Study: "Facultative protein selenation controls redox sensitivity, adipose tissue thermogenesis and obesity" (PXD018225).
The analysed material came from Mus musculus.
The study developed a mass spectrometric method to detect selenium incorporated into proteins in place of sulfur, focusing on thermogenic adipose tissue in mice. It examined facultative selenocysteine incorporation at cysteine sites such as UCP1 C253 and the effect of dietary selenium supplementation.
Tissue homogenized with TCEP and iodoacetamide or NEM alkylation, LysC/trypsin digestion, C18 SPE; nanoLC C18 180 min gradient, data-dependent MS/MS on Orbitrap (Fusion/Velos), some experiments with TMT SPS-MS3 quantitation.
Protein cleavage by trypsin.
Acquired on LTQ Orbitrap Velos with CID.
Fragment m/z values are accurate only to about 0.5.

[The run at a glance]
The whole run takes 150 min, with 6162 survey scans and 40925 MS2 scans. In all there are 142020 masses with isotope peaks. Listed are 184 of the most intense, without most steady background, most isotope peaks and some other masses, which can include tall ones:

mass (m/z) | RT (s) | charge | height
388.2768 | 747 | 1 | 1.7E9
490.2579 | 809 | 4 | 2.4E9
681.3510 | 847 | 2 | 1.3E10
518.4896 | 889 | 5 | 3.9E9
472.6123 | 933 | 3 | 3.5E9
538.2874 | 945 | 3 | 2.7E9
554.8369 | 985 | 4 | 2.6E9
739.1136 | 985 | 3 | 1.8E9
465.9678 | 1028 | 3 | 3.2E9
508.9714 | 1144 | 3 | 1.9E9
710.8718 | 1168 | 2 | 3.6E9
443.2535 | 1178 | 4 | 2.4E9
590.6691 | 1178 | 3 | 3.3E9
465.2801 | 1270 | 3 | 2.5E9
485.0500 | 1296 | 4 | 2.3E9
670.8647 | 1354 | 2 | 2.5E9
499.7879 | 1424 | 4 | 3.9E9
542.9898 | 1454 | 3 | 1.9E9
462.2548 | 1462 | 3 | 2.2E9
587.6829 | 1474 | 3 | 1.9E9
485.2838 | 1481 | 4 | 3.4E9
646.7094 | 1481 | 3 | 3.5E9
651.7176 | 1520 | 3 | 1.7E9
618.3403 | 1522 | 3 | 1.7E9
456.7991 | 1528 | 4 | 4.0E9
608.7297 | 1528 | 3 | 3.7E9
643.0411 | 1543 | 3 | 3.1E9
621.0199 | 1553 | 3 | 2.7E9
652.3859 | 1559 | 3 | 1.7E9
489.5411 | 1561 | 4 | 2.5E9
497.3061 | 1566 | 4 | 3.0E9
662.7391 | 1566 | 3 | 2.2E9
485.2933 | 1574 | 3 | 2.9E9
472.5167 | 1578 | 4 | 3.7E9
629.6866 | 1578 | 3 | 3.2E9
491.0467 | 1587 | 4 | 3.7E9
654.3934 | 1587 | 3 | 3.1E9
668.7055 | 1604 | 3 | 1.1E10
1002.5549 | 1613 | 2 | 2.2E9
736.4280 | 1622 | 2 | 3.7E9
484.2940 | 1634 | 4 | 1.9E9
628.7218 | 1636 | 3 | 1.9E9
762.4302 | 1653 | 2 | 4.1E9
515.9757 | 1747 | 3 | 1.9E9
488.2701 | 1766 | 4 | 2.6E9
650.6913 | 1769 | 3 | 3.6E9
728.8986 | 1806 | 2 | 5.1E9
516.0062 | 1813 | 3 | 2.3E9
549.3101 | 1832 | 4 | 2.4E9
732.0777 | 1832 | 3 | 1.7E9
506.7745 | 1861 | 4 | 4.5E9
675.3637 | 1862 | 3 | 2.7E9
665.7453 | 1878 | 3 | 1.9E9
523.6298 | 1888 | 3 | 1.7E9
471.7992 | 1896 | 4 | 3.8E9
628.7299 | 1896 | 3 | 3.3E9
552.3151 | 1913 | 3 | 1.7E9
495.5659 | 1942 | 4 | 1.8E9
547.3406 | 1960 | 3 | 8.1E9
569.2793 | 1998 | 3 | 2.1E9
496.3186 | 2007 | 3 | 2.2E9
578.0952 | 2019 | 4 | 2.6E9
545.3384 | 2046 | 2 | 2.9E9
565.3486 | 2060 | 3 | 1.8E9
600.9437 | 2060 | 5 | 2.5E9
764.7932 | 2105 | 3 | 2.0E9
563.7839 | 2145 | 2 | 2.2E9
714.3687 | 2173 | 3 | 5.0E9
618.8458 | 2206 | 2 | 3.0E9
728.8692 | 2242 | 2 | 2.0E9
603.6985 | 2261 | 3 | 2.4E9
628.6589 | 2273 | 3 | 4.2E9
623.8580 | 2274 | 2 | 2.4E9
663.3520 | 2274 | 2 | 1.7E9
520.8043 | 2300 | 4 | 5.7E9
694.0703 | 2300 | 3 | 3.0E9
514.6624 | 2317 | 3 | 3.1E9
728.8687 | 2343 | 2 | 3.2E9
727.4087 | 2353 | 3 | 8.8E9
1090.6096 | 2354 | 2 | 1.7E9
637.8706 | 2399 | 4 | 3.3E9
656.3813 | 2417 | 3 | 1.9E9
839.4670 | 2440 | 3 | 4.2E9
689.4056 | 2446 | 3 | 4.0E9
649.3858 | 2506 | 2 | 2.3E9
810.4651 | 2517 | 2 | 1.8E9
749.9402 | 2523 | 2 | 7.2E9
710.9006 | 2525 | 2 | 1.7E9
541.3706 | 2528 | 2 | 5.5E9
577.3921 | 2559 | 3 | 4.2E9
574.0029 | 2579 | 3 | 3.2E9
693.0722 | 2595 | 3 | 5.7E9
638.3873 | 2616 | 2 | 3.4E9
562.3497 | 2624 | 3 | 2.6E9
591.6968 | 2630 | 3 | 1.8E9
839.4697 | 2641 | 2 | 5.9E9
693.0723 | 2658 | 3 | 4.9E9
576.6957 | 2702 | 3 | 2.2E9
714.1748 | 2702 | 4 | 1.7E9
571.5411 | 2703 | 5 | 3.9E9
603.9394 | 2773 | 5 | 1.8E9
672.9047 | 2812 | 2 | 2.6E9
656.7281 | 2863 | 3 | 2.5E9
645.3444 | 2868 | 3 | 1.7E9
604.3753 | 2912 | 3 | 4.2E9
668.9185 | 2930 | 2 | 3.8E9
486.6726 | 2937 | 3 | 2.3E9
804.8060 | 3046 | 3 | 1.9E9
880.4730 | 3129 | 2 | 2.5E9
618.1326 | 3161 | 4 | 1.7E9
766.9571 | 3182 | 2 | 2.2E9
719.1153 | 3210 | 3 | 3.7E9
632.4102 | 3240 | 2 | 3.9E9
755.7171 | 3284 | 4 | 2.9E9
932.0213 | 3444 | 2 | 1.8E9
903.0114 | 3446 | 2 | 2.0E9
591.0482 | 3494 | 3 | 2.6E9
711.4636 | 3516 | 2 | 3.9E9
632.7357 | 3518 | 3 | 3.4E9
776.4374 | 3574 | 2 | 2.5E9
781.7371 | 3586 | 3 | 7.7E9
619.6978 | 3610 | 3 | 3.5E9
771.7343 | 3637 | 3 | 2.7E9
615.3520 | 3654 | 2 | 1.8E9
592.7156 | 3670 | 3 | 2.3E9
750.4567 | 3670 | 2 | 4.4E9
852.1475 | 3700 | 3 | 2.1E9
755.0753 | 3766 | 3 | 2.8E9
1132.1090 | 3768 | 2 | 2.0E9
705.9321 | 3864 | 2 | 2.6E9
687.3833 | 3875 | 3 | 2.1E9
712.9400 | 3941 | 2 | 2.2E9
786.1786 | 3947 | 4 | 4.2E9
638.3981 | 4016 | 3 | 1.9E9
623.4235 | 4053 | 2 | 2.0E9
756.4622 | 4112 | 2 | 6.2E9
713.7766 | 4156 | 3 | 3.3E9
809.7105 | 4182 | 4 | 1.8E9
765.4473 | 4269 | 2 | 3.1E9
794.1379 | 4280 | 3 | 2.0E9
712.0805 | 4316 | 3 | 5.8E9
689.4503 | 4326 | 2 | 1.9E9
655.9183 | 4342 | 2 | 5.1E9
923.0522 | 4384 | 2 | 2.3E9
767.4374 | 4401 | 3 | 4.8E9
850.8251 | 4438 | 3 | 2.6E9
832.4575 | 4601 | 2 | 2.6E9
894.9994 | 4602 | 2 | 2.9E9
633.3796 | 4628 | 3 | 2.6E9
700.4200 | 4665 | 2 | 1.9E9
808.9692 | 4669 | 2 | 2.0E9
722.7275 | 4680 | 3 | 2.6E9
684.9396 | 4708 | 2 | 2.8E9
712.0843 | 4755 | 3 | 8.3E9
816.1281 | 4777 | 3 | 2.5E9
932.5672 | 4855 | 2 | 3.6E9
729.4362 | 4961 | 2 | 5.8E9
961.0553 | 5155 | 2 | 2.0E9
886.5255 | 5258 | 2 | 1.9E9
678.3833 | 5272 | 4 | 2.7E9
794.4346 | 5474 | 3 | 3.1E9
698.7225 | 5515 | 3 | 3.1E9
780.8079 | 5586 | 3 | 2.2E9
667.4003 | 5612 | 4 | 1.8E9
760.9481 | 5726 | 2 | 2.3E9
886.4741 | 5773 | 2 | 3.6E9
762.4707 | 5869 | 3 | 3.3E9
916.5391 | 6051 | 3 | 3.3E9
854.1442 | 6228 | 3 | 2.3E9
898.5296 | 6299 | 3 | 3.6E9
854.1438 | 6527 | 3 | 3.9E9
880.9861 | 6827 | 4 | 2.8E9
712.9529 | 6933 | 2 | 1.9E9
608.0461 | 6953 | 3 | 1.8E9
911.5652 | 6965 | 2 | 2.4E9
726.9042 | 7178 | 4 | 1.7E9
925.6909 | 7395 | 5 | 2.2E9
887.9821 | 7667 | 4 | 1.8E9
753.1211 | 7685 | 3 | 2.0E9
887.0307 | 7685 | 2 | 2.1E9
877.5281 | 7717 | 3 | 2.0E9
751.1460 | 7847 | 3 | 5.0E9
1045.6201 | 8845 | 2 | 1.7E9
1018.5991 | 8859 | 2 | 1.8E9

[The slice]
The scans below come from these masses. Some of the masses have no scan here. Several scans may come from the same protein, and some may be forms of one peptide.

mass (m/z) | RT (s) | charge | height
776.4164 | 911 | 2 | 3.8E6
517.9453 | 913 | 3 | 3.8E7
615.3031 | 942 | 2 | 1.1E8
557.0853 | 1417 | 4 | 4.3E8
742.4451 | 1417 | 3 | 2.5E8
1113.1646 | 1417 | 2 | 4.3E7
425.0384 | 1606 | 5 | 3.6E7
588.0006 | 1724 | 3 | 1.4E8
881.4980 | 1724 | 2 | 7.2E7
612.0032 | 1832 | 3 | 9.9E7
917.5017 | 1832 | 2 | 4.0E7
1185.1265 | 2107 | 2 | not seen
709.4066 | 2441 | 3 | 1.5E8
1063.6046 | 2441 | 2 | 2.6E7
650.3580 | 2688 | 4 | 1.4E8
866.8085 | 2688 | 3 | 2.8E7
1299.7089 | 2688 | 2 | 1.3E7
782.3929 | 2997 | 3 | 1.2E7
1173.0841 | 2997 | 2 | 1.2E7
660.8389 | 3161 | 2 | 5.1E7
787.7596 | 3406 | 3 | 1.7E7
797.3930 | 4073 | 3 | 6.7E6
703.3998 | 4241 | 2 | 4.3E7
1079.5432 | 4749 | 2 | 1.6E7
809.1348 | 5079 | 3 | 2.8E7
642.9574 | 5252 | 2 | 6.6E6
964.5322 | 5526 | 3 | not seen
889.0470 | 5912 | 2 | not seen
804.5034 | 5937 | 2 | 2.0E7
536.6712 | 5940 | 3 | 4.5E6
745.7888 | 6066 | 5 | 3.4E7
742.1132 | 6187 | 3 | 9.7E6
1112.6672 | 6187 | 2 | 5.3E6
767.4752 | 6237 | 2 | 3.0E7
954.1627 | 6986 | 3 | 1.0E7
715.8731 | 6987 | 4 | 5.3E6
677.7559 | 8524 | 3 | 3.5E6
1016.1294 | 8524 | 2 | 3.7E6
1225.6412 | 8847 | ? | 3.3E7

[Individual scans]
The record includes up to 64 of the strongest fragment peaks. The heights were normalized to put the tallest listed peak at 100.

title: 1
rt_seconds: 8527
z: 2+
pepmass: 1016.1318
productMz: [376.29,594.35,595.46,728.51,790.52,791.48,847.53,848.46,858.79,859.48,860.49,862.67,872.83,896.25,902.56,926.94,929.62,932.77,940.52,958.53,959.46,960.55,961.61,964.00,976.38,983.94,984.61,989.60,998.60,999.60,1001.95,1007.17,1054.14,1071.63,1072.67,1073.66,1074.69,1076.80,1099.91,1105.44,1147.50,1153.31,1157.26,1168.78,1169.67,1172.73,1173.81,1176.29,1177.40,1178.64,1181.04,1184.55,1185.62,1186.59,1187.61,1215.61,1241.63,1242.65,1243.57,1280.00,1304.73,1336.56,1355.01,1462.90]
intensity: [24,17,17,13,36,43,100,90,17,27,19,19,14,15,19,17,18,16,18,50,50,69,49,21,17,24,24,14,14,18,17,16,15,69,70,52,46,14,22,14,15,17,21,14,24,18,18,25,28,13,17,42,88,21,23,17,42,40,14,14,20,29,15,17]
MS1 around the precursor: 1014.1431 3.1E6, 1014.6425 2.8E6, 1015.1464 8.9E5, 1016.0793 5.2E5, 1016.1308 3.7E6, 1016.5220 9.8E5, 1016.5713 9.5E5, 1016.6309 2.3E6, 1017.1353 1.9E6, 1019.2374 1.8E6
Assigned peaks:
- 376.29: y(1)
- 594.35: y(3)
- 790.52: y(5)
- 847.53: y(6)
- 960.55: y(7)
- 1073.66: y(8)
- 1172.73: y(9)
- 728.51: b(6)
- 859.48: b(7)
- 958.53: b(8)
- 1071.63: b(9)
- 1241.63: b(11)
- 940.52: b(8)-H2O
- 1007.17: p-H2O²⁺
- 860.49: b(7) 13C
- 961.61: y(7) 13C
- 1242.65: b(11) 13C
Top hit: (+229.16)-VAVASAMVLLGPVAFK(+229.16)
Confidence: almost certain
Lower-ranked matches: none
Source protein: Molybdenum cofactor biosynthesis protein 1 (Mocs1, Q5RKZ7)

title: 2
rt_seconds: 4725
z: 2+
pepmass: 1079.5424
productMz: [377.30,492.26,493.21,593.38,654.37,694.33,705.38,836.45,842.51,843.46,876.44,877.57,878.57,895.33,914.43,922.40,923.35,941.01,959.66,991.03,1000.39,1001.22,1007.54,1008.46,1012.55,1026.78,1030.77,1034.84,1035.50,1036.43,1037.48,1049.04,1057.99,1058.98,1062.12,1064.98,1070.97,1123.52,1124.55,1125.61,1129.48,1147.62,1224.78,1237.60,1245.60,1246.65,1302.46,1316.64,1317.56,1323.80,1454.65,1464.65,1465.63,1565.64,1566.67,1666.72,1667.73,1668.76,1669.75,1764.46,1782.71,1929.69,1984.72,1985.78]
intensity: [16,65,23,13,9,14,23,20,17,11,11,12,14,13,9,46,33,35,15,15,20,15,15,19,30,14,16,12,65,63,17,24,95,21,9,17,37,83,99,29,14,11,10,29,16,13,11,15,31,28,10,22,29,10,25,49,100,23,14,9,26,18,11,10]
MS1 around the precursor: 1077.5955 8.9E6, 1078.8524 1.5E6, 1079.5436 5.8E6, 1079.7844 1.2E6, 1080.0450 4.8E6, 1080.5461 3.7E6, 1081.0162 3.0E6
Assigned peaks:
- 654.37: y(5)
- 842.51: y(7)
- 1123.52: y(10)
- 1464.65: y(12)
- 1565.64: y(13)
- 1666.72: y(14)
- 377.30: b(1)
- 492.26: b(2)
- 593.38: b(3)
- 694.33: b(4)
- 922.40: b(5)
- 1035.50: b(6)
- 1245.60: b(8)
- 1316.64: b(9)
- 895.33: y(8)-H2O
- 1008.46: y(9)-H2O
- 1007.54: a(6)
- 1070.97: p-H2O²⁺
- 493.21: b(2) 13C
- 843.46: y(7) 13C
- 923.35: b(5) 13C
- 1246.65: b(8) 13C
Top hit: (+229.16)-FDTTC(+125.05)LPLASTTQYSR
Confidence: almost certain
Lower-ranked matches: none
Source protein: Dysferlin (Dysf, Q9ESD7)

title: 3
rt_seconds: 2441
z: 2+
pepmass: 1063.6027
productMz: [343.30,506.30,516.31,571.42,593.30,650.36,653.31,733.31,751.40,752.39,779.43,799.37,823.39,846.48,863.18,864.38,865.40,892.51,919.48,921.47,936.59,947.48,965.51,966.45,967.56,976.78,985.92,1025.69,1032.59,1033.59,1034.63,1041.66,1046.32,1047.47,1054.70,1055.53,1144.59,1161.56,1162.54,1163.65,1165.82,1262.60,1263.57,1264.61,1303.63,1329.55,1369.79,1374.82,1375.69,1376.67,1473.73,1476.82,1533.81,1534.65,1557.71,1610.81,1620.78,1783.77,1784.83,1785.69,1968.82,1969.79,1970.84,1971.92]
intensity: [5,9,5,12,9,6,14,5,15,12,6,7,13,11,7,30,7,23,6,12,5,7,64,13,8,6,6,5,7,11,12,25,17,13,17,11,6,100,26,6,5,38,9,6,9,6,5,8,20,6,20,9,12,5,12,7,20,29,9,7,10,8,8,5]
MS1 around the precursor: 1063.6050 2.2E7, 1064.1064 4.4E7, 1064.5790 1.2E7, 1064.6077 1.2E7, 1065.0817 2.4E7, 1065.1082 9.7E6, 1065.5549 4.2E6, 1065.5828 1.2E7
Assigned peaks:
- 516.31: y(4)
- 653.31: y(5)
- 823.39: y(7)
- 936.59: y(8)
- 1161.56: y(10)
- 1262.60: y(11)
- 1375.69: y(12)
- 1476.82: y(13)
- 1533.81: y(14)
- 1620.78: y(15)
- 1783.77: y(16)
- 892.51: y(16)²⁺
- 343.30: b(1)
- 506.30: b(2)
- 593.30: b(3)
- 650.36: b(4)
- 751.40: b(5)
- 864.38: b(6)
- 965.51: b(7)
- 1303.63: b(10)
- 1374.82: b(11)
- 1473.73: b(12)
- 1610.81: b(13)
- 1144.59: y(10)-NH3
- 733.31: b(5)-H2O
- 846.48: b(6)-H2O
- 947.48: b(7)-H2O
- 1054.70: p-H2O²⁺
- 865.40: b(6) 13C
- 966.45: b(7) 13C
- 1162.54: y(10) 13C
- 1263.57: y(11) 13C
- 1376.67: y(12) 13C
- 1534.65: y(14) 13C
- 1784.83: y(16) 13C
Top hit: (+229.16)-IYSGTLTPQLAVHNINR
Confidence: almost certain
Lower-ranked matches: none
Source protein: Ribosome-releasing factor 2, mitochondrial (Gfm2, Q8R2Q4)

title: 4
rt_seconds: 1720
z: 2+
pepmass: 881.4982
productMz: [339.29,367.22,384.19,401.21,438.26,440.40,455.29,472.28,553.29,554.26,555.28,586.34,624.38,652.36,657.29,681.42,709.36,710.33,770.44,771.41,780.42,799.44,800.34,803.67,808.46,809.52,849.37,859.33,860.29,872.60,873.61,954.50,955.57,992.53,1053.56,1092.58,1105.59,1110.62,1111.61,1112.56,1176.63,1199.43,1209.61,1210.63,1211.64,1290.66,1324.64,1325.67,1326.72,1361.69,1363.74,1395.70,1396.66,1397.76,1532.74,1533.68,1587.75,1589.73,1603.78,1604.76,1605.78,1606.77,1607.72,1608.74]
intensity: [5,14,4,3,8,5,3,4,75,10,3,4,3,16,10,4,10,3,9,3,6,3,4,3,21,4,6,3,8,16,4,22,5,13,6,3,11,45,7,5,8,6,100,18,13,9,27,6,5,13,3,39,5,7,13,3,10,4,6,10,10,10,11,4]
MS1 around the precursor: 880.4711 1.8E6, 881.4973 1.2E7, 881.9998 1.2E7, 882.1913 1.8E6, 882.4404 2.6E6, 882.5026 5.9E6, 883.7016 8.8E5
Assigned peaks:
- 401.21: y(3)
- 472.28: y(4)
- 586.34: y(5)
- 657.29: y(6)
- 770.44: y(7)
- 954.50: y(9)
- 1053.56: y(10)
- 1110.62: y(11)
- 1209.61: y(12)
- 1324.64: y(13)
- 1395.70: y(14)
- 367.22: b(1)
- 438.26: b(2)
- 553.29: b(3)
- 652.36: b(4)
- 709.36: b(5)
- 808.46: b(6)
- 992.53: b(8)
- 1105.59: b(9)
- 1176.63: b(10)
- 1290.66: b(11)
- 1361.69: b(12)
- 1587.75: b(14)
- 384.19: y(3)-NH3
- 1092.58: y(11)-H2O
- 339.29: a(1)
- 624.38: a(4)
- 780.42: a(6)
- 872.60: p-H2O²⁺
- 554.26: b(3) 13C
- 710.33: b(5) 13C
- 771.41: y(7) 13C
- 809.52: b(6) 13C
- 955.57: y(9) 13C
- 1111.61: y(11) 13C
- 1210.63: y(12) 13C
- 1325.67: y(13) 13C
- 1396.66: y(14) 13C
Top hit: (+229.16)-HADVGVALLANAPER
Confidence: almost certain
Lower-ranked matches: none
Source protein: Endoplasmic reticulum transmembrane helix translocase (Atp13a1, Q9EPE9)

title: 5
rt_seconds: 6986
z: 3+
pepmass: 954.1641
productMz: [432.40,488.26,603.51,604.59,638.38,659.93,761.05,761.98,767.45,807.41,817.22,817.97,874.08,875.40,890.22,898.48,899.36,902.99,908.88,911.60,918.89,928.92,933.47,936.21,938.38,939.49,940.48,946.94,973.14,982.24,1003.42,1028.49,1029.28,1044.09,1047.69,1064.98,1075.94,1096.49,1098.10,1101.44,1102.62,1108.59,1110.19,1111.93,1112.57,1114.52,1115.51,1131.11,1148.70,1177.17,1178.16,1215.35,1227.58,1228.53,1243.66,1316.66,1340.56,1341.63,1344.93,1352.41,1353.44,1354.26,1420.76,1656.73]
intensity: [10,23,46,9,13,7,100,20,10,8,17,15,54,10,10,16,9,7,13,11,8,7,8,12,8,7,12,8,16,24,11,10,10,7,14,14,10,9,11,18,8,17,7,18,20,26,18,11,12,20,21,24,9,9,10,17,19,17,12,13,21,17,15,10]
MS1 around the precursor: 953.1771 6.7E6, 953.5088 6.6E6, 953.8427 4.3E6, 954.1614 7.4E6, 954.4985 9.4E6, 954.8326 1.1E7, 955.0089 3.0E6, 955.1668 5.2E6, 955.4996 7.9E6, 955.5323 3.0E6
Assigned peaks:
- 638.38: y(3)
- 767.45: y(4)
- 898.48: y(5)
- 1114.52: y(7)
- 1227.58: y(8)
- 1340.56: y(9)
- 1064.98: y(14)²⁺
- 1215.35: y(17)²⁺
- 432.40: b(2)
- 603.51: b(7)²⁺
- 659.93: b(8)²⁺
- 761.05: b(10)²⁺
- 874.08: b(12)²⁺
- 982.24: b(14)²⁺
- 1047.69: b(15)²⁺
- 1111.93: b(16)²⁺
- 1096.49: y(7)-H2O
- 973.14: b(14)-H2O²⁺
- 899.36: y(5) 13C
- 1115.51: y(7) 13C
- 1341.63: y(9) 13C
Top hit: (+229.16)-SDATEK(+229.16)DLSDLISEMEMMK(+229.16)
Confidence: almost certain
Lower-ranked matches: none
Source protein: Fibroblast growth factor receptor 1 (Fgfr1, P16092)

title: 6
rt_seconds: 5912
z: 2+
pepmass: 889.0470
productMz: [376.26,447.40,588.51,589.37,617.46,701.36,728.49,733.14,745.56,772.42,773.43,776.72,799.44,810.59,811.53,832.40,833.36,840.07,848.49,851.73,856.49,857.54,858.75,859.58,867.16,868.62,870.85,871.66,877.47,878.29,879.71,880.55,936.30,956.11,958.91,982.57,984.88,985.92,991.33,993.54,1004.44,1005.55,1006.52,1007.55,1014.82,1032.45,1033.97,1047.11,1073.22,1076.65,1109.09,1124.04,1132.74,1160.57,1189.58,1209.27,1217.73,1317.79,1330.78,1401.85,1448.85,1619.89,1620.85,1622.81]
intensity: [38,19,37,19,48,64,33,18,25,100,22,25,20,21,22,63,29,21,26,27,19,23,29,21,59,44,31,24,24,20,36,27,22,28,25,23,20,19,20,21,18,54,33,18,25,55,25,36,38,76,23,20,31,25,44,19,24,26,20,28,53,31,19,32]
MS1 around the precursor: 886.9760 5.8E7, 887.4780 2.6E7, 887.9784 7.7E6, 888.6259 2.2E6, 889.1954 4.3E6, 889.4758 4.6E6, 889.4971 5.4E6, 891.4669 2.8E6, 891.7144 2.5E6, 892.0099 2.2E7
Assigned peaks:
- 376.26: y(1)
- 447.40: y(2)
- 617.46: y(4)
- 745.56: y(5)
- 1005.55: y(7)
- 1076.65: y(8)
- 1189.58: y(9)
- 1317.79: y(10)
- 1448.85: y(11)
- 588.51: b(3)
- 701.36: b(4)
- 772.42: b(5)
- 1032.45: b(7)
- 1160.57: b(8)
- 1217.73: b(9)
- 1330.78: b(10)
- 1401.85: b(11)
- 857.54: a(6)
- 879.71: p-H2O²⁺
- 773.43: b(5) 13C
- 1006.52: y(7) 13C
Top hit: (+229.16)-VMQLALFQGIAK(+229.16)
Confidence: almost certain
Lower-ranked matches: none
Source protein: Peptidylprolyl isomerase domain and WD repeat-containing protein 1 (Ppwd1, Q8CEC6)

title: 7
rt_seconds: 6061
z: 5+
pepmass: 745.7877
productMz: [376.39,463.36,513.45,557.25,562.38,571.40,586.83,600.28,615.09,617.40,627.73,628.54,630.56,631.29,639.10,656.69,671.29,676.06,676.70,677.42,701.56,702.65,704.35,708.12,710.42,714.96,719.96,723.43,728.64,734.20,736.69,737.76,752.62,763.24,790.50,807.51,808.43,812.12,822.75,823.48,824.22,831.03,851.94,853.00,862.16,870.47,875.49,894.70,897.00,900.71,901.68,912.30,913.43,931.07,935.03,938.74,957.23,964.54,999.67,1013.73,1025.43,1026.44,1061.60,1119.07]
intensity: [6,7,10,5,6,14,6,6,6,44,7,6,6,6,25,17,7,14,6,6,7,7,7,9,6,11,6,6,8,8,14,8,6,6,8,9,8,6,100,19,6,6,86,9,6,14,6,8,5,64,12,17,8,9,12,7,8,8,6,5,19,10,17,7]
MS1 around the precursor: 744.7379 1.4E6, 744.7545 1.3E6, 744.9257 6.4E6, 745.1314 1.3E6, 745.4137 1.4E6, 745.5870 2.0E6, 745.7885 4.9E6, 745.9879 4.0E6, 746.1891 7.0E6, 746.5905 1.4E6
Assigned peaks: -
Top hit: no reliable match

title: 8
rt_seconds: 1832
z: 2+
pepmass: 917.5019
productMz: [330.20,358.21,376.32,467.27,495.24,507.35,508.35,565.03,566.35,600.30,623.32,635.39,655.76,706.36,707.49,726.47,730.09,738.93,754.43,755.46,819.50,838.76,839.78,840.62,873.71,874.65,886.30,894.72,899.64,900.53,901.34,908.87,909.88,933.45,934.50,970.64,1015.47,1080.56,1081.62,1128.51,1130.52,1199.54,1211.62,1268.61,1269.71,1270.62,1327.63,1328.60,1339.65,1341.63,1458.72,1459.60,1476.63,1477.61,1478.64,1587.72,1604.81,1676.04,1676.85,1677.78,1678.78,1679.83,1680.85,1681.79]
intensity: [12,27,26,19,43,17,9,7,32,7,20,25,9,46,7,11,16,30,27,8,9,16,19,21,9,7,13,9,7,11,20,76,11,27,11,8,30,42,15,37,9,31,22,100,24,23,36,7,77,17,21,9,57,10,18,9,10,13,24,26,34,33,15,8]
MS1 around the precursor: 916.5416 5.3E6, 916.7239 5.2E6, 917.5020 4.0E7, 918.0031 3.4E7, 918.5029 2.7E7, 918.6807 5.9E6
Assigned peaks:
- 376.32: y(1)
- 507.35: y(2)
- 635.39: y(3)
- 706.36: y(4)
- 819.50: y(5)
- 933.45: y(6)
- 1080.56: y(7)
- 1211.62: y(8)
- 1268.61: y(9)
- 1339.65: y(10)
- 1476.63: y(11)
- 738.93: y(11)²⁺
- 358.21: b(1)
- 495.24: b(2)
- 566.35: b(3)
- 623.32: b(4)
- 754.43: b(5)
- 901.34: b(6)
- 1015.47: b(7)
- 1128.51: b(8)
- 565.03: b(8)²⁺
- 1199.54: b(9)
- 600.30: b(9)²⁺
- 1327.63: b(10)
- 1458.72: b(11)
- 330.20: a(1)
- 467.27: a(2)
- 908.87: p-H2O²⁺
- 707.49: y(4) 13C
- 755.46: b(5) 13C
- 934.50: y(6) 13C
- 1081.62: y(7) 13C
- 1269.71: y(9) 13C
- 1328.60: b(10) 13C
- 1459.60: b(11) 13C
- 1477.61: y(11) 13C
Top hit: (+229.16)-QHAGMFNIAQMK(+229.16)
Confidence: almost certain
Lower-ranked matches: none
Source protein: Molybdenum cofactor biosynthesis protein 1 (Mocs1, Q5RKZ7)

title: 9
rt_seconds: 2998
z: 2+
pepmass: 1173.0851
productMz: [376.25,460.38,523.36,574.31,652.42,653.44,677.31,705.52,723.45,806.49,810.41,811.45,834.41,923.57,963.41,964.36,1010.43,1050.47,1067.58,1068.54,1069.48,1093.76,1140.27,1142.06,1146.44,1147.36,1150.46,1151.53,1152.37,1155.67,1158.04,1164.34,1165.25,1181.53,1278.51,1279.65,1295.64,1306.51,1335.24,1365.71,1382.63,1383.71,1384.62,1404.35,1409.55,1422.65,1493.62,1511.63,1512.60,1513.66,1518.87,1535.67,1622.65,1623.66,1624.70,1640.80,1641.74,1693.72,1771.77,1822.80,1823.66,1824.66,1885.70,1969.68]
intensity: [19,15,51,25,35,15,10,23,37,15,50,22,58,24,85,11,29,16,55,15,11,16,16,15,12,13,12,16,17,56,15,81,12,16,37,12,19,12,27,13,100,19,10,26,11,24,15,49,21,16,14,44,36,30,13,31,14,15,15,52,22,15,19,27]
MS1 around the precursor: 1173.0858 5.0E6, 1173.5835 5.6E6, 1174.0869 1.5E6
Assigned peaks:
- 376.25: y(1)
- 523.36: y(2)
- 652.42: y(3)
- 723.45: y(4)
- 810.41: y(5)
- 923.57: y(6)
- 1010.43: y(7)
- 1067.58: y(8)
- 1181.53: y(9)
- 1295.64: y(10)
- 1382.63: y(11)
- 1511.63: y(12)
- 1640.80: y(13)
- 1771.77: y(14)
- 1885.70: y(15)
- 460.38: b(2)
- 574.31: b(3)
- 834.41: b(5)
- 963.41: b(6)
- 1050.47: b(7)
- 1278.51: b(9)
- 1422.65: b(11)
- 1535.67: b(12)
- 1622.65: b(13)
- 1693.72: b(14)
- 1822.80: b(15)
- 1969.68: b(16)
- 1365.71: y(11)-NH3
- 1493.62: y(12)-H2O
- 1146.44: b(8)-H2O
- 1147.36: b(8)-NH3
- 677.31: a(4)
- 806.49: a(5)
- 705.52: b(4) or y(4)-H2O
- 1164.34: p-H2O²⁺
- 653.44: y(3) 13C
- 811.45: y(5) 13C
- 964.36: b(6) 13C
- 1068.54: y(8) 13C
- 1279.65: b(9) 13C
- 1383.71: y(11) 13C
- 1512.60: y(12) 13C
- 1623.66: b(13) 13C
- 1641.74: y(13) 13C
- 1823.66: b(15) 13C
Top hit: (+229.16)-VMNMEESNNGSLSAEFK(+229.16)
Confidence: almost certain
Lower-ranked matches: none
Source protein: Signal transducer and activator of transcription 3 (Stat3, P42227)

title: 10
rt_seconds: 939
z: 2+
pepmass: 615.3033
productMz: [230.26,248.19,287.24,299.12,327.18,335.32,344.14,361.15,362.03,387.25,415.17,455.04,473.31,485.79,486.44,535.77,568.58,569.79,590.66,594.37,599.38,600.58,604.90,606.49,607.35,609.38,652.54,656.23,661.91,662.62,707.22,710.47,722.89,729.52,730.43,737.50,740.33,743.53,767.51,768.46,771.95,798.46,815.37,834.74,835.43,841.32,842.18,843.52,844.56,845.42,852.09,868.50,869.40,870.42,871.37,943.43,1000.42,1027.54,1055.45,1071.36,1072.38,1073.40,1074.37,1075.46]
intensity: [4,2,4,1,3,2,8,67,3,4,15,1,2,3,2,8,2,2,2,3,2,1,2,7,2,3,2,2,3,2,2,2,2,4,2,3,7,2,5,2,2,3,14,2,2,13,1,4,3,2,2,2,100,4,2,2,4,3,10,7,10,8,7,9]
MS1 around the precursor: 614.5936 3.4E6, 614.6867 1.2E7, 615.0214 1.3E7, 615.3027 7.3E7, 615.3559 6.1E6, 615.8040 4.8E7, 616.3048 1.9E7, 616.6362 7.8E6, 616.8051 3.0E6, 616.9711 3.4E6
Assigned peaks:
- 361.15: y(2)
- 815.37: y(5)
- 287.24: b(1)
- 415.17: b(2)
- 740.33: b(4)
- 869.40: b(5)
- 1055.45: b(6)
- 344.14: y(2)-NH3
- 387.25: a(2)
- 841.32: a(5)
- 1027.54: a(6)
- 362.03: y(2) 13C
- 870.42: b(5) 13C
Top hit: (+229.16)-GQPC(+125.05)EWR
Confidence: highly likely
Lower-ranked matches: none
Source protein: Endoplasmic reticulum transmembrane helix translocase (Atp13a1, Q9EPE9)

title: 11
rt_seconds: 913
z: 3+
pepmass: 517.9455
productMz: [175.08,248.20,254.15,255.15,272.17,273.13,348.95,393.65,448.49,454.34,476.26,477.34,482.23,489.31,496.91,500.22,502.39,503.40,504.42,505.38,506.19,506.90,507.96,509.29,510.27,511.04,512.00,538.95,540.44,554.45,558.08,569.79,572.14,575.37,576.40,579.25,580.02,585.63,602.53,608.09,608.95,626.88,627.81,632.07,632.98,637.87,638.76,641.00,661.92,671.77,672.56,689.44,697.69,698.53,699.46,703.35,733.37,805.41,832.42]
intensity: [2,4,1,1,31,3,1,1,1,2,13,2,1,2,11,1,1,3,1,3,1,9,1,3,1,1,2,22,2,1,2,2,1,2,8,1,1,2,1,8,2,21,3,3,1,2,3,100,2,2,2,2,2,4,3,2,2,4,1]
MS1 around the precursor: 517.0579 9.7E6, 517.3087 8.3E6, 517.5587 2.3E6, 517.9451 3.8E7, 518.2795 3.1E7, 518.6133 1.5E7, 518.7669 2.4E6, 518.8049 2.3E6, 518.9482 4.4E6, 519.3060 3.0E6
Assigned peaks:
- 175.08: y(1)
- 272.17: y(2)
- 538.95: y(9)²⁺
- 476.26: b(2)
- 575.37: b(3)
- 576.40: b(8)²⁺
- 641.00: b(9)²⁺
- 703.35: y(5)-NH3
- 477.34: b(2) 13C
Top hit: (+229.16)-MDVGTVYREPR
Confidence: almost certain
Lower-ranked matches: none
Source protein: Dysferlin (Dysf, Q9ESD7)

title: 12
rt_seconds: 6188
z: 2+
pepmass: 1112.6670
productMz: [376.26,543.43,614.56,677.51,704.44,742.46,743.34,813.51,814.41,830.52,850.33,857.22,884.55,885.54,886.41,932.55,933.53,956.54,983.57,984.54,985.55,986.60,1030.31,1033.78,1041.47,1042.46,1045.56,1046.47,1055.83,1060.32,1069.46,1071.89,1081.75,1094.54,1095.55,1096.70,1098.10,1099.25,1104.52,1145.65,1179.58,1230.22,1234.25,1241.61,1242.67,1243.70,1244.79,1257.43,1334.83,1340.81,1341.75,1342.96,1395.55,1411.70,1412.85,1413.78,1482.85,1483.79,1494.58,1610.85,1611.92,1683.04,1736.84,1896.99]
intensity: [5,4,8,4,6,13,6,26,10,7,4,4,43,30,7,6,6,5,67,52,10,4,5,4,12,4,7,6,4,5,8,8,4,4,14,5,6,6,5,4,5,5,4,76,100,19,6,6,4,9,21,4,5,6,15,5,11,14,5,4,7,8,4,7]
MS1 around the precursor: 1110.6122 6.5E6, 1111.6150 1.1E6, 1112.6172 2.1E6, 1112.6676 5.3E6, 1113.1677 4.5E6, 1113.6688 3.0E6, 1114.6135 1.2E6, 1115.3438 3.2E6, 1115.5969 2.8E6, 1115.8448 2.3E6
Assigned peaks:
- 376.26: y(1)
- 704.44: y(5)
- 932.55: y(6)
- 1045.56: y(7)
- 1241.61: y(9)
- 1340.81: y(10)
- 1411.70: y(11)
- 1482.85: y(12)
- 1610.85: y(13)
- 742.46: b(5)
- 813.51: b(6)
- 884.55: b(7)
- 983.57: b(8)
- 1179.58: b(10)
- 743.34: b(5) 13C
- 814.41: b(6) 13C
- 885.54: b(7) 13C
- 984.54: b(8) 13C
- 1046.47: y(7) 13C
Top hit: (+229.16)-VTLAQAAVPVLC(+125.05)GSALK(+229.16)
Confidence: almost certain
Lower-ranked matches: none
Source protein: Ribosome-releasing factor 2, mitochondrial (Gfm2, Q8R2Q4)

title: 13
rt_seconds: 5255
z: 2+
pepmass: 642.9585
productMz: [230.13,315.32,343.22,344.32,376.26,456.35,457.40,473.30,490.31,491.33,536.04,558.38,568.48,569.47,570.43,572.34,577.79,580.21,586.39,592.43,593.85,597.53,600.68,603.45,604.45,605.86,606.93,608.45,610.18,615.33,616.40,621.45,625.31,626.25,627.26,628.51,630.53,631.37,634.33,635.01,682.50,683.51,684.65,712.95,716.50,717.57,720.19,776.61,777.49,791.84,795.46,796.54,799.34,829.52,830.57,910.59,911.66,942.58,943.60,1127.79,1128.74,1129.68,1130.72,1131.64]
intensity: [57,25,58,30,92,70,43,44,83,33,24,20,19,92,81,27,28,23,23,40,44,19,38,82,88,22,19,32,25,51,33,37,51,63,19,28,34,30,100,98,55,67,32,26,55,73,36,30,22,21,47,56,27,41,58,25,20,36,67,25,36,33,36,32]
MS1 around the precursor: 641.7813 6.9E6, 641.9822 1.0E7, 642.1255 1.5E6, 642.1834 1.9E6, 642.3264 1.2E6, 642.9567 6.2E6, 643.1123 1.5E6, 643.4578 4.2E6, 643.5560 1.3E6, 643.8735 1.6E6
Assigned peaks:
- 376.26: y(1)
- 490.31: y(2)
- 603.45: y(3)
- 716.50: y(4)
- 829.52: y(5)
- 942.58: y(6)
- 343.22: b(1)
- 456.35: b(2)
- 569.47: b(3)
- 682.50: b(4)
- 586.39: y(3)-NH3
- 315.32: a(1)
- 634.33: p-H2O²⁺
- 491.33: y(2) 13C
Top hit: (+229.16)-LLLLLNK(+229.16)
Confidence: about even
Lower-ranked matches: (+229.16)-ILLIINK(+229.16), about even
The I/L forms fit the peaks equally well.
Source protein: 5-taurinomethyluridine-[tRNA] synthase subunit GTPB3, mitochondrial (Gtpbp3, Q923K4)

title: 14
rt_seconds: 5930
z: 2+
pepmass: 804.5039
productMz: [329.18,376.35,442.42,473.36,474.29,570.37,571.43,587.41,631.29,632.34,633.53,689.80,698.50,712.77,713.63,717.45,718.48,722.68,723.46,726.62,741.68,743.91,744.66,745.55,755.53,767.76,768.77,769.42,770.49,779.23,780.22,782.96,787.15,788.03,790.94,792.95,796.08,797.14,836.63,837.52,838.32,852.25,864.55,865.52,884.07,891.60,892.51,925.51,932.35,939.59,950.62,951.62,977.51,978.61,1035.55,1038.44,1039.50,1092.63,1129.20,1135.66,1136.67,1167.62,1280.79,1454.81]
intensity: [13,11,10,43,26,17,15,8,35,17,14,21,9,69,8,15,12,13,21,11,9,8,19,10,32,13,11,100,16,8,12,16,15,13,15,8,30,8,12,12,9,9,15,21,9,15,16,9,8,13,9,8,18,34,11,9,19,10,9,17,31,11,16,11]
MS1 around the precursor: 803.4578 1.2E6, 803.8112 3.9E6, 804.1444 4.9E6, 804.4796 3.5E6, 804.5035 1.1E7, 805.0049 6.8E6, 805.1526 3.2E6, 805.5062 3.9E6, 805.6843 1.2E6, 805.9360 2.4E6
Assigned peaks:
- 376.35: y(1)
- 473.36: y(2)
- 631.29: y(4)
- 891.60: y(6)
- 329.18: b(1)
- 442.42: b(2)
- 570.37: b(3)
- 717.45: b(4)
- 864.55: b(5)
- 977.51: b(6)
- 1135.66: b(8)
- 632.34: y(4) 13C
Top hit: (+229.16)-VLQFFLGTPK(+229.16)
Confidence: almost certain
Lower-ranked matches: none
Source protein: Endoplasmic reticulum transmembrane helix translocase (Atp13a1, Q9EPE9)

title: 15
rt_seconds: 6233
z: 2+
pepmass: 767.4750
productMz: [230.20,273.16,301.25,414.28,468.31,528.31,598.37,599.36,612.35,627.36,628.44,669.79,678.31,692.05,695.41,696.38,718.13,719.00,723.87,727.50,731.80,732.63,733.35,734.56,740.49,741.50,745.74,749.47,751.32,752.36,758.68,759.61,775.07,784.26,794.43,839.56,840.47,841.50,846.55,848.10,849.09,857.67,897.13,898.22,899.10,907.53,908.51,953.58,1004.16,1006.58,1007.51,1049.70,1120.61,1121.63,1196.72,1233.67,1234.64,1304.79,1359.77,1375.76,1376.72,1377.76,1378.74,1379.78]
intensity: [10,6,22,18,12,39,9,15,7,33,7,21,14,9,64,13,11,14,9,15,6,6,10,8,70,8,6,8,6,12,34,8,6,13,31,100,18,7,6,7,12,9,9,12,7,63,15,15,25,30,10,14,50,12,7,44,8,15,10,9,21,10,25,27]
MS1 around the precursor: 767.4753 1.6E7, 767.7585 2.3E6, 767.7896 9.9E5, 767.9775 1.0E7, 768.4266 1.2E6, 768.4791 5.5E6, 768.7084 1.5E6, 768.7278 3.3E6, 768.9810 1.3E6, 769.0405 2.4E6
Assigned peaks:
- 598.37: y(4)
- 695.41: y(5)
- 794.43: y(6)
- 907.53: y(7)
- 1006.58: y(8)
- 1120.61: y(9)
- 1233.67: y(10)
- 301.25: b(1)
- 414.28: b(2)
- 528.31: b(3)
- 627.36: b(4)
- 740.49: b(5)
- 839.56: b(6)
- 1049.70: b(8)
- 1196.72: b(9)
- 1359.77: b(10)
- 678.31: y(5)-NH3
- 273.16: a(1)
- 599.36: a(4)
- 758.68: p-H2O²⁺
- 628.44: b(4) 13C
- 696.38: y(5) 13C
- 741.50: b(5) 13C
- 840.47: b(6) 13C
- 908.51: y(7) 13C
- 1007.51: y(8) 13C
- 1121.63: y(9) 13C
- 1234.64: y(10) 13C
Top hit: (+229.16)-ALNVLVPIFYR
Confidence: almost certain
Lower-ranked matches: none
Source protein: ATP-binding cassette sub-family B member 6 (Abcb6, Q9DC29)

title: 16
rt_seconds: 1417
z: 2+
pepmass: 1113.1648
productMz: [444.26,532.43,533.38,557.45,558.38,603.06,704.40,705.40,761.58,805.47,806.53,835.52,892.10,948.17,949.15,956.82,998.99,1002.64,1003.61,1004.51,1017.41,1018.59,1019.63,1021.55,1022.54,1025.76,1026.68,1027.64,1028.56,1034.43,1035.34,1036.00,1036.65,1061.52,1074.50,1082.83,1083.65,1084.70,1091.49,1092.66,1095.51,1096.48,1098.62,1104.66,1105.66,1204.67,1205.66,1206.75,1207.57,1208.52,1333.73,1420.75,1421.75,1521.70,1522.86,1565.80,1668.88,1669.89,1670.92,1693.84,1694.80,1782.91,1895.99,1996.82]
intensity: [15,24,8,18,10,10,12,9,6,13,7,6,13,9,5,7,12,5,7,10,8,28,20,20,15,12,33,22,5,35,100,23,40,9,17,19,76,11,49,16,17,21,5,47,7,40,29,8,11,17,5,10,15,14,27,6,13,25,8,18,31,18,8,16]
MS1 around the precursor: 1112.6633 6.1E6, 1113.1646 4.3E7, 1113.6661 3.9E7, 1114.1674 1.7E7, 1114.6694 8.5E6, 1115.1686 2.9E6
Assigned peaks:
- 532.43: y(2)
- 1018.59: y(4)
- 1204.67: y(6)
- 603.06: y(6)²⁺
- 1333.73: y(7)
- 1420.75: y(8)
- 1521.70: y(9)
- 761.58: y(9)²⁺
- 1668.88: y(10)
- 948.17: y(12)²⁺
- 444.26: b(2)
- 557.45: b(3)
- 704.40: b(4)
- 805.47: b(5)
- 1021.55: b(7)
- 1207.57: b(9)
- 1693.84: b(11)
- 1003.61: b(7)-H2O
- 533.38: y(2) 13C
- 806.53: b(5) 13C
- 1019.63: y(4) 13C
- 1022.54: b(7) 13C
- 1205.66: y(6) 13C
Top hit: (+229.16)-TLLFTSEGEK(+229.16)EK(+229.16)R
Confidence: almost certain
Lower-ranked matches: none
Source protein: Carbonic anhydrase 5B, mitochondrial (Ca5b, Q9QZA0)

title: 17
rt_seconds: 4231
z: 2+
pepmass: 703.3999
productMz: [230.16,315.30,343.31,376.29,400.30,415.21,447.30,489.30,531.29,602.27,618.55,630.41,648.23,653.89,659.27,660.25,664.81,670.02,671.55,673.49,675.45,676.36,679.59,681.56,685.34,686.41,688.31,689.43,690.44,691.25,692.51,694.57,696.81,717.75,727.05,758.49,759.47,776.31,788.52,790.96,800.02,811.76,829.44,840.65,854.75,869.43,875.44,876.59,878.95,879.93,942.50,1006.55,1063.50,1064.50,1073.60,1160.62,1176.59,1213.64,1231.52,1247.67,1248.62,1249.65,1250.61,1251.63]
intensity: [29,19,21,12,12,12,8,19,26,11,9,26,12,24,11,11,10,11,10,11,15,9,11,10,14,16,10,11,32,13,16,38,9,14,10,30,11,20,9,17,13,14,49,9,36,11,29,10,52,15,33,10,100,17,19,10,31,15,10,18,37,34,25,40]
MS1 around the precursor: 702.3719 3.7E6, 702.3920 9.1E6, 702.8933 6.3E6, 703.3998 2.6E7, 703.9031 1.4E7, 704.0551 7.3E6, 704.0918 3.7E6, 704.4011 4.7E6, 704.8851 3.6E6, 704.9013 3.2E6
Assigned peaks:
- 648.23: y(6)
- 776.31: y(7)
- 875.44: y(8)
- 1006.55: y(9)
- 1063.50: y(10)
- 343.31: b(1)
- 400.30: b(2)
- 531.29: b(3)
- 630.41: b(4)
- 758.49: b(5)
- 829.44: b(6)
- 942.50: b(7)
- 1073.60: b(8)
- 1160.62: b(9)
- 1231.52: b(10)
- 1213.64: b(10)-H2O
- 315.30: a(1)
- 602.27: a(4)
- 694.57: p-H2O²⁺
- 759.47: b(5) 13C
- 876.59: y(8) 13C
- 1064.50: y(10) 13C
Top hit: (+229.16)-LGMVQAIMSAR
Confidence: almost certain
Lower-ranked matches: none
Source protein: Laminin subunit beta-2 (Lamb2, Q61292)

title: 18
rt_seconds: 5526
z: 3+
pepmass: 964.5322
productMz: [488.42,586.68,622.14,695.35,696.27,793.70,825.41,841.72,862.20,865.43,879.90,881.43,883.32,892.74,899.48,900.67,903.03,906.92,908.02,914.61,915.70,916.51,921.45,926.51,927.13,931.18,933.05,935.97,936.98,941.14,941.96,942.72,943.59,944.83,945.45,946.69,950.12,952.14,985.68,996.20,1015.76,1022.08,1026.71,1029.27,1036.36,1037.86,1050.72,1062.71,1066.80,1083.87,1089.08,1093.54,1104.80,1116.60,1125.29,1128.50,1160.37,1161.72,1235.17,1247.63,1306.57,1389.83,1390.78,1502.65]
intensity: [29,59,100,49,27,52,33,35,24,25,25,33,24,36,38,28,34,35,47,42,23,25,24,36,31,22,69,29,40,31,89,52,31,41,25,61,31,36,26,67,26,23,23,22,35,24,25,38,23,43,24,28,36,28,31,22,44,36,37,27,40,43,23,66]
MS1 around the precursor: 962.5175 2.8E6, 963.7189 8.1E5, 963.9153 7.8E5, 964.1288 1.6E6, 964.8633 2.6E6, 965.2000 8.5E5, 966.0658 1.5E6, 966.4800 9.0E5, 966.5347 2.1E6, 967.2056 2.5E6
Assigned peaks:
- 1306.57: y(11)
- 1502.65: y(13)
- 825.41: y(14)²⁺
- 1015.76: y(18)²⁺
- 1089.08: y(19)²⁺
- 488.42: b(4)²⁺
- 622.14: b(7)²⁺
- 1389.83: b(8)
- 793.70: b(10)²⁺
- 914.61: b(13)²⁺
- 1390.78: b(8) 13C
Top hit: (+229.16)-K(+229.16)QFLPVAFPVGNAFSYYQSNR
Confidence: highly likely
Lower-ranked matches: none
Source protein: Endoplasmic reticulum transmembrane helix translocase (Atp13a1, Q9EPE9)

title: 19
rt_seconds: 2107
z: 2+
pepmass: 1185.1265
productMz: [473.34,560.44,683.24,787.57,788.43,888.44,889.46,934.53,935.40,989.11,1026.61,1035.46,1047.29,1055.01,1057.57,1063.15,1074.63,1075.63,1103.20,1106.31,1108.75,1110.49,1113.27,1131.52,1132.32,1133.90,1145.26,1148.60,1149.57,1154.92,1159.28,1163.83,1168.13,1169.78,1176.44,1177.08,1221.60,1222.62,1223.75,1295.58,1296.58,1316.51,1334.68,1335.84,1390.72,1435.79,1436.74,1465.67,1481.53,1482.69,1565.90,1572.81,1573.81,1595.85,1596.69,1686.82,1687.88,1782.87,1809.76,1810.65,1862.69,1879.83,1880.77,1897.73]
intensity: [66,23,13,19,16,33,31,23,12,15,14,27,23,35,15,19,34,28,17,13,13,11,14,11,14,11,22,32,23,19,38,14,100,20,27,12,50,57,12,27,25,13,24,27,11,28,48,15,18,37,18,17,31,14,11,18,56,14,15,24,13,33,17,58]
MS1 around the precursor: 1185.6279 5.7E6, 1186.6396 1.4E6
Assigned peaks:
- 473.34: y(2)
- 560.44: y(3)
- 787.57: y(5)
- 888.44: y(6)
- 1074.63: y(7)
- 1221.60: y(8)
- 1334.68: y(9)
- 1435.79: y(10)
- 1572.81: y(11)
- 1686.82: y(12)
- 1055.01: y(17)²⁺
- 683.24: b(7)
- 934.53: b(9)
- 1035.46: b(10)
- 1148.60: b(11)
- 1295.58: b(12)
- 1809.76: b(16)
- 1057.57: y(7)-NH3
- 1131.52: b(11)-NH3
- 1879.83: b(17)-NH3
- 935.40: b(9) 13C
- 1075.63: y(7) 13C
- 1149.57: b(11) 13C
- 1296.58: b(12) 13C
- 1880.77: b(17)-NH3 13C
Top hit: FNGGGHINHTIFWTNLSPK(+229.16)
Confidence: almost certain
Lower-ranked matches: none
Source protein: Superoxide dismutase [Mn], mitochondrial (Sod2, P09671)

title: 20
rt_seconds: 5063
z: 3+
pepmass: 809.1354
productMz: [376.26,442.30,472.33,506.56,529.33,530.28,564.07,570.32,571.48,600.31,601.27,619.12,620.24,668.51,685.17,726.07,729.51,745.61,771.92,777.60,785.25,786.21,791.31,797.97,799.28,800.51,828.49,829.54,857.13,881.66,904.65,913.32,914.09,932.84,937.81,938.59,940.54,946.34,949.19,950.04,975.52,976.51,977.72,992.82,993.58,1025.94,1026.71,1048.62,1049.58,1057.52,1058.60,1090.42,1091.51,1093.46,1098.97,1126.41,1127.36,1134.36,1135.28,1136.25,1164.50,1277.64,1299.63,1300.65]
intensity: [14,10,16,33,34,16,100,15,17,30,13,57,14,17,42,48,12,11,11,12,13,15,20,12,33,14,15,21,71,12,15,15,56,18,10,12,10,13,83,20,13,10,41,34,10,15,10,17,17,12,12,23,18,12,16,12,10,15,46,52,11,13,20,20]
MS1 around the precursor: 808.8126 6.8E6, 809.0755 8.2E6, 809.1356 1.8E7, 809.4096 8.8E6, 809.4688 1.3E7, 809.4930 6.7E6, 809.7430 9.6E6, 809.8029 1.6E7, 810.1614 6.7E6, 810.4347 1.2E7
Assigned peaks:
- 376.26: y(1)
- 619.12: y(3)
- 829.54: y(5)
- 1057.52: y(6)
- 529.33: y(6)²⁺
- 1299.63: y(8)
- 992.82: y(12)²⁺
- 442.30: b(2)
- 506.56: b(5)²⁺
- 564.07: b(6)²⁺
- 685.17: b(8)²⁺
- 799.28: b(9)²⁺
- 932.84: b(12)²⁺
- 1025.94: b(13)²⁺
- 1300.65: y(8) 13C
Top hit: (+229.16)-VLPK(+229.16)DDIEC(+125.05)PLGWK(+229.16)
Confidence: almost certain
Lower-ranked matches: none
Source protein: Dysferlin (Dysf, Q9ESD7)

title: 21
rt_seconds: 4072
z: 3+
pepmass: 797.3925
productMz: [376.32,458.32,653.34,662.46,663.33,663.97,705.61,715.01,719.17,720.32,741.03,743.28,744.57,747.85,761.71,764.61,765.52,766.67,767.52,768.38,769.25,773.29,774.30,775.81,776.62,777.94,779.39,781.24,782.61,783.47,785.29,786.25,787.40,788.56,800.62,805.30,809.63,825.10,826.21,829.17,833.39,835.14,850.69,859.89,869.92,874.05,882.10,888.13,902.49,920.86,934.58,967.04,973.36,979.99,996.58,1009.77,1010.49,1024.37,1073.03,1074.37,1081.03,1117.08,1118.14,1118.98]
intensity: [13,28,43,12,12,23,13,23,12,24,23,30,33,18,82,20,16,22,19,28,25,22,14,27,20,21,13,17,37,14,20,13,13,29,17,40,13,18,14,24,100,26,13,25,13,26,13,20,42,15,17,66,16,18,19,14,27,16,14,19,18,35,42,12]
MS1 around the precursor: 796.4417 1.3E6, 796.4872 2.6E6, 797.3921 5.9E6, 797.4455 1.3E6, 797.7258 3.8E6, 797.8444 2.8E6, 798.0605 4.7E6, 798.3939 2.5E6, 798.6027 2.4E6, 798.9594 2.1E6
Assigned peaks:
- 973.36: y(8)
- 1074.37: y(9)
- 788.56: b(11)²⁺
- 1010.49: b(14)²⁺
- 458.32: y(4) or b(2)
- 902.49: y(7) or b(12)²⁺
- 967.04: y(15)²⁺ or b(13)²⁺
Top hit: (+229.16)-LDRPC(+125.05)FVMTASC(+125.05)ESPVR
Confidence: highly likely
Lower-ranked matches: none
Source protein: Trafficking protein particle complex subunit 14 (Trappc14, Q3UTZ3)

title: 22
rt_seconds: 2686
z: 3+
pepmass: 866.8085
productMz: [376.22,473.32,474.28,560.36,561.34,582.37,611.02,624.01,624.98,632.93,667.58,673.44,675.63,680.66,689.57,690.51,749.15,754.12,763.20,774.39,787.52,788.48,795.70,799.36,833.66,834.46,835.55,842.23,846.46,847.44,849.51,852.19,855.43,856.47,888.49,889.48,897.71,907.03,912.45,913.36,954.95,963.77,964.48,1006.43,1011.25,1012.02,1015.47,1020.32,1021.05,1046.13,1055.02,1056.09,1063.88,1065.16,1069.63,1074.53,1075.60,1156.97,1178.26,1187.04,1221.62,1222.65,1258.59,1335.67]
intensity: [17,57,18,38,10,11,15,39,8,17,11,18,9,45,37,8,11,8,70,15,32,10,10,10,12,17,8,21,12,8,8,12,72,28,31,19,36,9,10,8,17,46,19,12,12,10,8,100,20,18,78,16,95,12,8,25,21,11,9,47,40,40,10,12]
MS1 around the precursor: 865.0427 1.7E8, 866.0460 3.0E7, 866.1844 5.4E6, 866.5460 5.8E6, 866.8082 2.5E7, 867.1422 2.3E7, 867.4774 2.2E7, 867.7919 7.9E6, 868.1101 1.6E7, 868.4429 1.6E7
Relative to scan 19, the neutral mass is about 229.17 Da heavier. Shared peaks include that scan's y(2), y(3), y(5), y(6), y(7), y(8) and y(17)²⁺. Moved by the same mass: scan 19's b(7) to 912.45.
Assigned peaks:
- 376.22: y(1)
- 473.32: y(2)
- 560.36: y(3)
- 673.44: y(4)
- 787.52: y(5)
- 888.49: y(6)
- 1074.53: y(7)
- 1221.62: y(8)
- 1055.02: y(17)²⁺
- 799.36: b(6)
- 912.45: b(7)
- 582.37: b(9)²⁺
- 632.93: b(10)²⁺
- 689.57: b(11)²⁺
- 763.20: b(12)²⁺
- 963.77: b(15)²⁺
- 1020.32: b(16)²⁺
- 1063.88: b(17)²⁺
- 624.01: b(10)-H2O²⁺
- 754.12: b(12)-H2O²⁺
- 1011.25: b(16)-H2O²⁺
- 680.66: b(16)³⁺ or b(11)-H2O²⁺
- 561.34: y(3) 13C
- 788.48: y(5) 13C
- 889.48: y(6) 13C
- 1075.60: y(7) 13C
Top hit: (+229.16)-FNGGGHINHTIFWTNLSPK(+229.16)
Confidence: almost certain
Lower-ranked matches: none
Source protein: Superoxide dismutase [Mn], mitochondrial (Sod2, P09671)

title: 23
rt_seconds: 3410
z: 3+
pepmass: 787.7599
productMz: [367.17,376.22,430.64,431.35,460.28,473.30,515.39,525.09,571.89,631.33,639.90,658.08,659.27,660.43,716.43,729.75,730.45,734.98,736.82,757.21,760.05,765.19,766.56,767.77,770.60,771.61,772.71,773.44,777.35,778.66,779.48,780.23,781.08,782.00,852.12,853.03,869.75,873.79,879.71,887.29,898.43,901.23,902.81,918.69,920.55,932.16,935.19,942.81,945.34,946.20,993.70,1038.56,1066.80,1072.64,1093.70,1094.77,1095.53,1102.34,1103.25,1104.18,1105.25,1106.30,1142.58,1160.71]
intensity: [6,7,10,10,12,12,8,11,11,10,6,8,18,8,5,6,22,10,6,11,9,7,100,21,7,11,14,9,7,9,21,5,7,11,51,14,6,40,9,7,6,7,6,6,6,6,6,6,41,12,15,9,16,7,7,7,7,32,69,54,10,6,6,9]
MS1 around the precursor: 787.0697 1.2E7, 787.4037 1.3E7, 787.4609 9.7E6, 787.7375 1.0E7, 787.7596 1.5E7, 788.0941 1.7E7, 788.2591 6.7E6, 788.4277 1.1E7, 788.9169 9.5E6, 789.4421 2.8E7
Assigned peaks:
- 376.22: y(1)
- 525.09: y(5)²⁺
- 639.90: y(7)²⁺
- 852.12: y(10)²⁺
- 945.34: y(11)²⁺
- 473.30: b(2)
- 659.27: b(3)
- 993.70: b(12)²⁺
- 716.43: y(2)-NH3
- 460.28: y(8)³⁺ or y(4)²⁺
- 782.00: p-H2O³⁺
- 660.43: b(3) 13C
Top hit: (+229.16)-GWWPC(+125.05)VTEEGEK(+229.16)K(+229.16)
Confidence: almost certain
Lower-ranked matches: none
Source protein: Dysferlin (Dysf, Q9ESD7)

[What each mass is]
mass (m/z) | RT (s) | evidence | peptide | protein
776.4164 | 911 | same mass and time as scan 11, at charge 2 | (+229.16)-MDVGTVYREPR | Dysf
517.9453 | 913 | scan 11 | (+229.16)-MDVGTVYREPR | Dysf
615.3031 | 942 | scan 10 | (+229.16)-GQPC(+125.05)EWR | Atp13a1
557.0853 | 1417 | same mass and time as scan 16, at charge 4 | (+229.16)-TLLFTSEGEK(+229.16)EK(+229.16)R | Ca5b
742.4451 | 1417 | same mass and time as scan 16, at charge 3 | (+229.16)-TLLFTSEGEK(+229.16)EK(+229.16)R | Ca5b
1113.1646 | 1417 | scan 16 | (+229.16)-TLLFTSEGEK(+229.16)EK(+229.16)R | Ca5b
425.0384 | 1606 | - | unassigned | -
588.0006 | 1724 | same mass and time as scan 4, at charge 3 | (+229.16)-HADVGVALLANAPER | Atp13a1
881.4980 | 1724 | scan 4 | (+229.16)-HADVGVALLANAPER | Atp13a1
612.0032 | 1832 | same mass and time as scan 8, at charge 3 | (+229.16)-QHAGMFNIAQMK(+229.16) | Mocs1
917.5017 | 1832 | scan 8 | (+229.16)-QHAGMFNIAQMK(+229.16) | Mocs1
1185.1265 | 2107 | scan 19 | FNGGGHINHTIFWTNLSPK(+229.16) | Sod2
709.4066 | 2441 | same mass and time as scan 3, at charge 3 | (+229.16)-IYSGTLTPQLAVHNINR | Gfm2
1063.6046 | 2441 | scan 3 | (+229.16)-IYSGTLTPQLAVHNINR | Gfm2
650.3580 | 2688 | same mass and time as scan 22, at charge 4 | (+229.16)-FNGGGHINHTIFWTNLSPK(+229.16) | Sod2
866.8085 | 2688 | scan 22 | (+229.16)-FNGGGHINHTIFWTNLSPK(+229.16) | Sod2
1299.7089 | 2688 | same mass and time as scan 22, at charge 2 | (+229.16)-FNGGGHINHTIFWTNLSPK(+229.16) | Sod2
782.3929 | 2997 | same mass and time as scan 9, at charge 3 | (+229.16)-VMNMEESNNGSLSAEFK(+229.16) | Stat3
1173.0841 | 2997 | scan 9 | (+229.16)-VMNMEESNNGSLSAEFK(+229.16) | Stat3
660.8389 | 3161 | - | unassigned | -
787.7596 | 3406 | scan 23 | (+229.16)-GWWPC(+125.05)VTEEGEK(+229.16)K(+229.16) | Dysf
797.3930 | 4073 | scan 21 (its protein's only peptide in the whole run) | (+229.16)-LDRPC(+125.05)FVMTASC(+125.05)ESPVR | Trappc14 (rests on one peptide)
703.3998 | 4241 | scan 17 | (+229.16)-LGMVQAIMSAR | Lamb2
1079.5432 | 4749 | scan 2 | (+229.16)-FDTTC(+125.05)LPLASTTQYSR | Dysf
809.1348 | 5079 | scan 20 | (+229.16)-VLPK(+229.16)DDIEC(+125.05)PLGWK(+229.16) | Dysf
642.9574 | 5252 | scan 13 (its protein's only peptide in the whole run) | (+229.16)-LLLLLNK(+229.16) (I or L uncertain) | Gtpbp3 (rests on one peptide)
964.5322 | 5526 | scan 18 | (+229.16)-K(+229.16)QFLPVAFPVGNAFSYYQSNR | Atp13a1
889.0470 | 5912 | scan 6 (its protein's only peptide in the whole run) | (+229.16)-VMQLALFQGIAK(+229.16) | Ppwd1 (rests on one peptide)
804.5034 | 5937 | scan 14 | (+229.16)-VLQFFLGTPK(+229.16) | Atp13a1
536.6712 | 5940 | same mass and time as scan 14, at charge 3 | (+229.16)-VLQFFLGTPK(+229.16) | Atp13a1
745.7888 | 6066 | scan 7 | unassigned | -
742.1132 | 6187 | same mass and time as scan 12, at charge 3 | (+229.16)-VTLAQAAVPVLC(+125.05)GSALK(+229.16) | Gfm2
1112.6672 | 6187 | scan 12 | (+229.16)-VTLAQAAVPVLC(+125.05)GSALK(+229.16) | Gfm2
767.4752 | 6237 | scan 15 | (+229.16)-ALNVLVPIFYR | Abcb6
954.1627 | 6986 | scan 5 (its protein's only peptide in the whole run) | (+229.16)-SDATEK(+229.16)DLSDLISEMEMMK(+229.16) | Fgfr1 (rests on one peptide)
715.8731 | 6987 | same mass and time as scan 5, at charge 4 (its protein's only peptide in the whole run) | (+229.16)-SDATEK(+229.16)DLSDLISEMEMMK(+229.16) | Fgfr1 (rests on one peptide)
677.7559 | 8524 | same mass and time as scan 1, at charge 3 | (+229.16)-VAVASAMVLLGPVAFK(+229.16) | Mocs1
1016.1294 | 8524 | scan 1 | (+229.16)-VAVASAMVLLGPVAFK(+229.16) | Mocs1
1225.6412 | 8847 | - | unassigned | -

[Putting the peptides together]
- Scans 1 and 8: 2 peptides of Molybdenum cofactor biosynthesis protein 1 (Mocs1, Q5RKZ7). These scans cover residues 365-376 and 505-520 of its 636 residues.
- Scans 2, 11, 20 and 23: 4 peptides of Dysferlin (Dysf, Q9ESD7). These scans cover residues 305-315, 626-641, 990-1003 and 1977-1989 of its 2090 residues.
- Scans 3 and 12: 2 peptides of Ribosome-releasing factor 2, mitochondrial (Gfm2, Q8R2Q4). These scans cover residues 318-334 and 388-404 of its 779 residues.
- Scans 4, 10, 14 and 18: 4 peptides of Endoplasmic reticulum transmembrane helix translocase (Atp13a1, Q9EPE9). These scans cover residues 184-204, 776-782, 871-885 and 1186-1195 of its 1200 residues.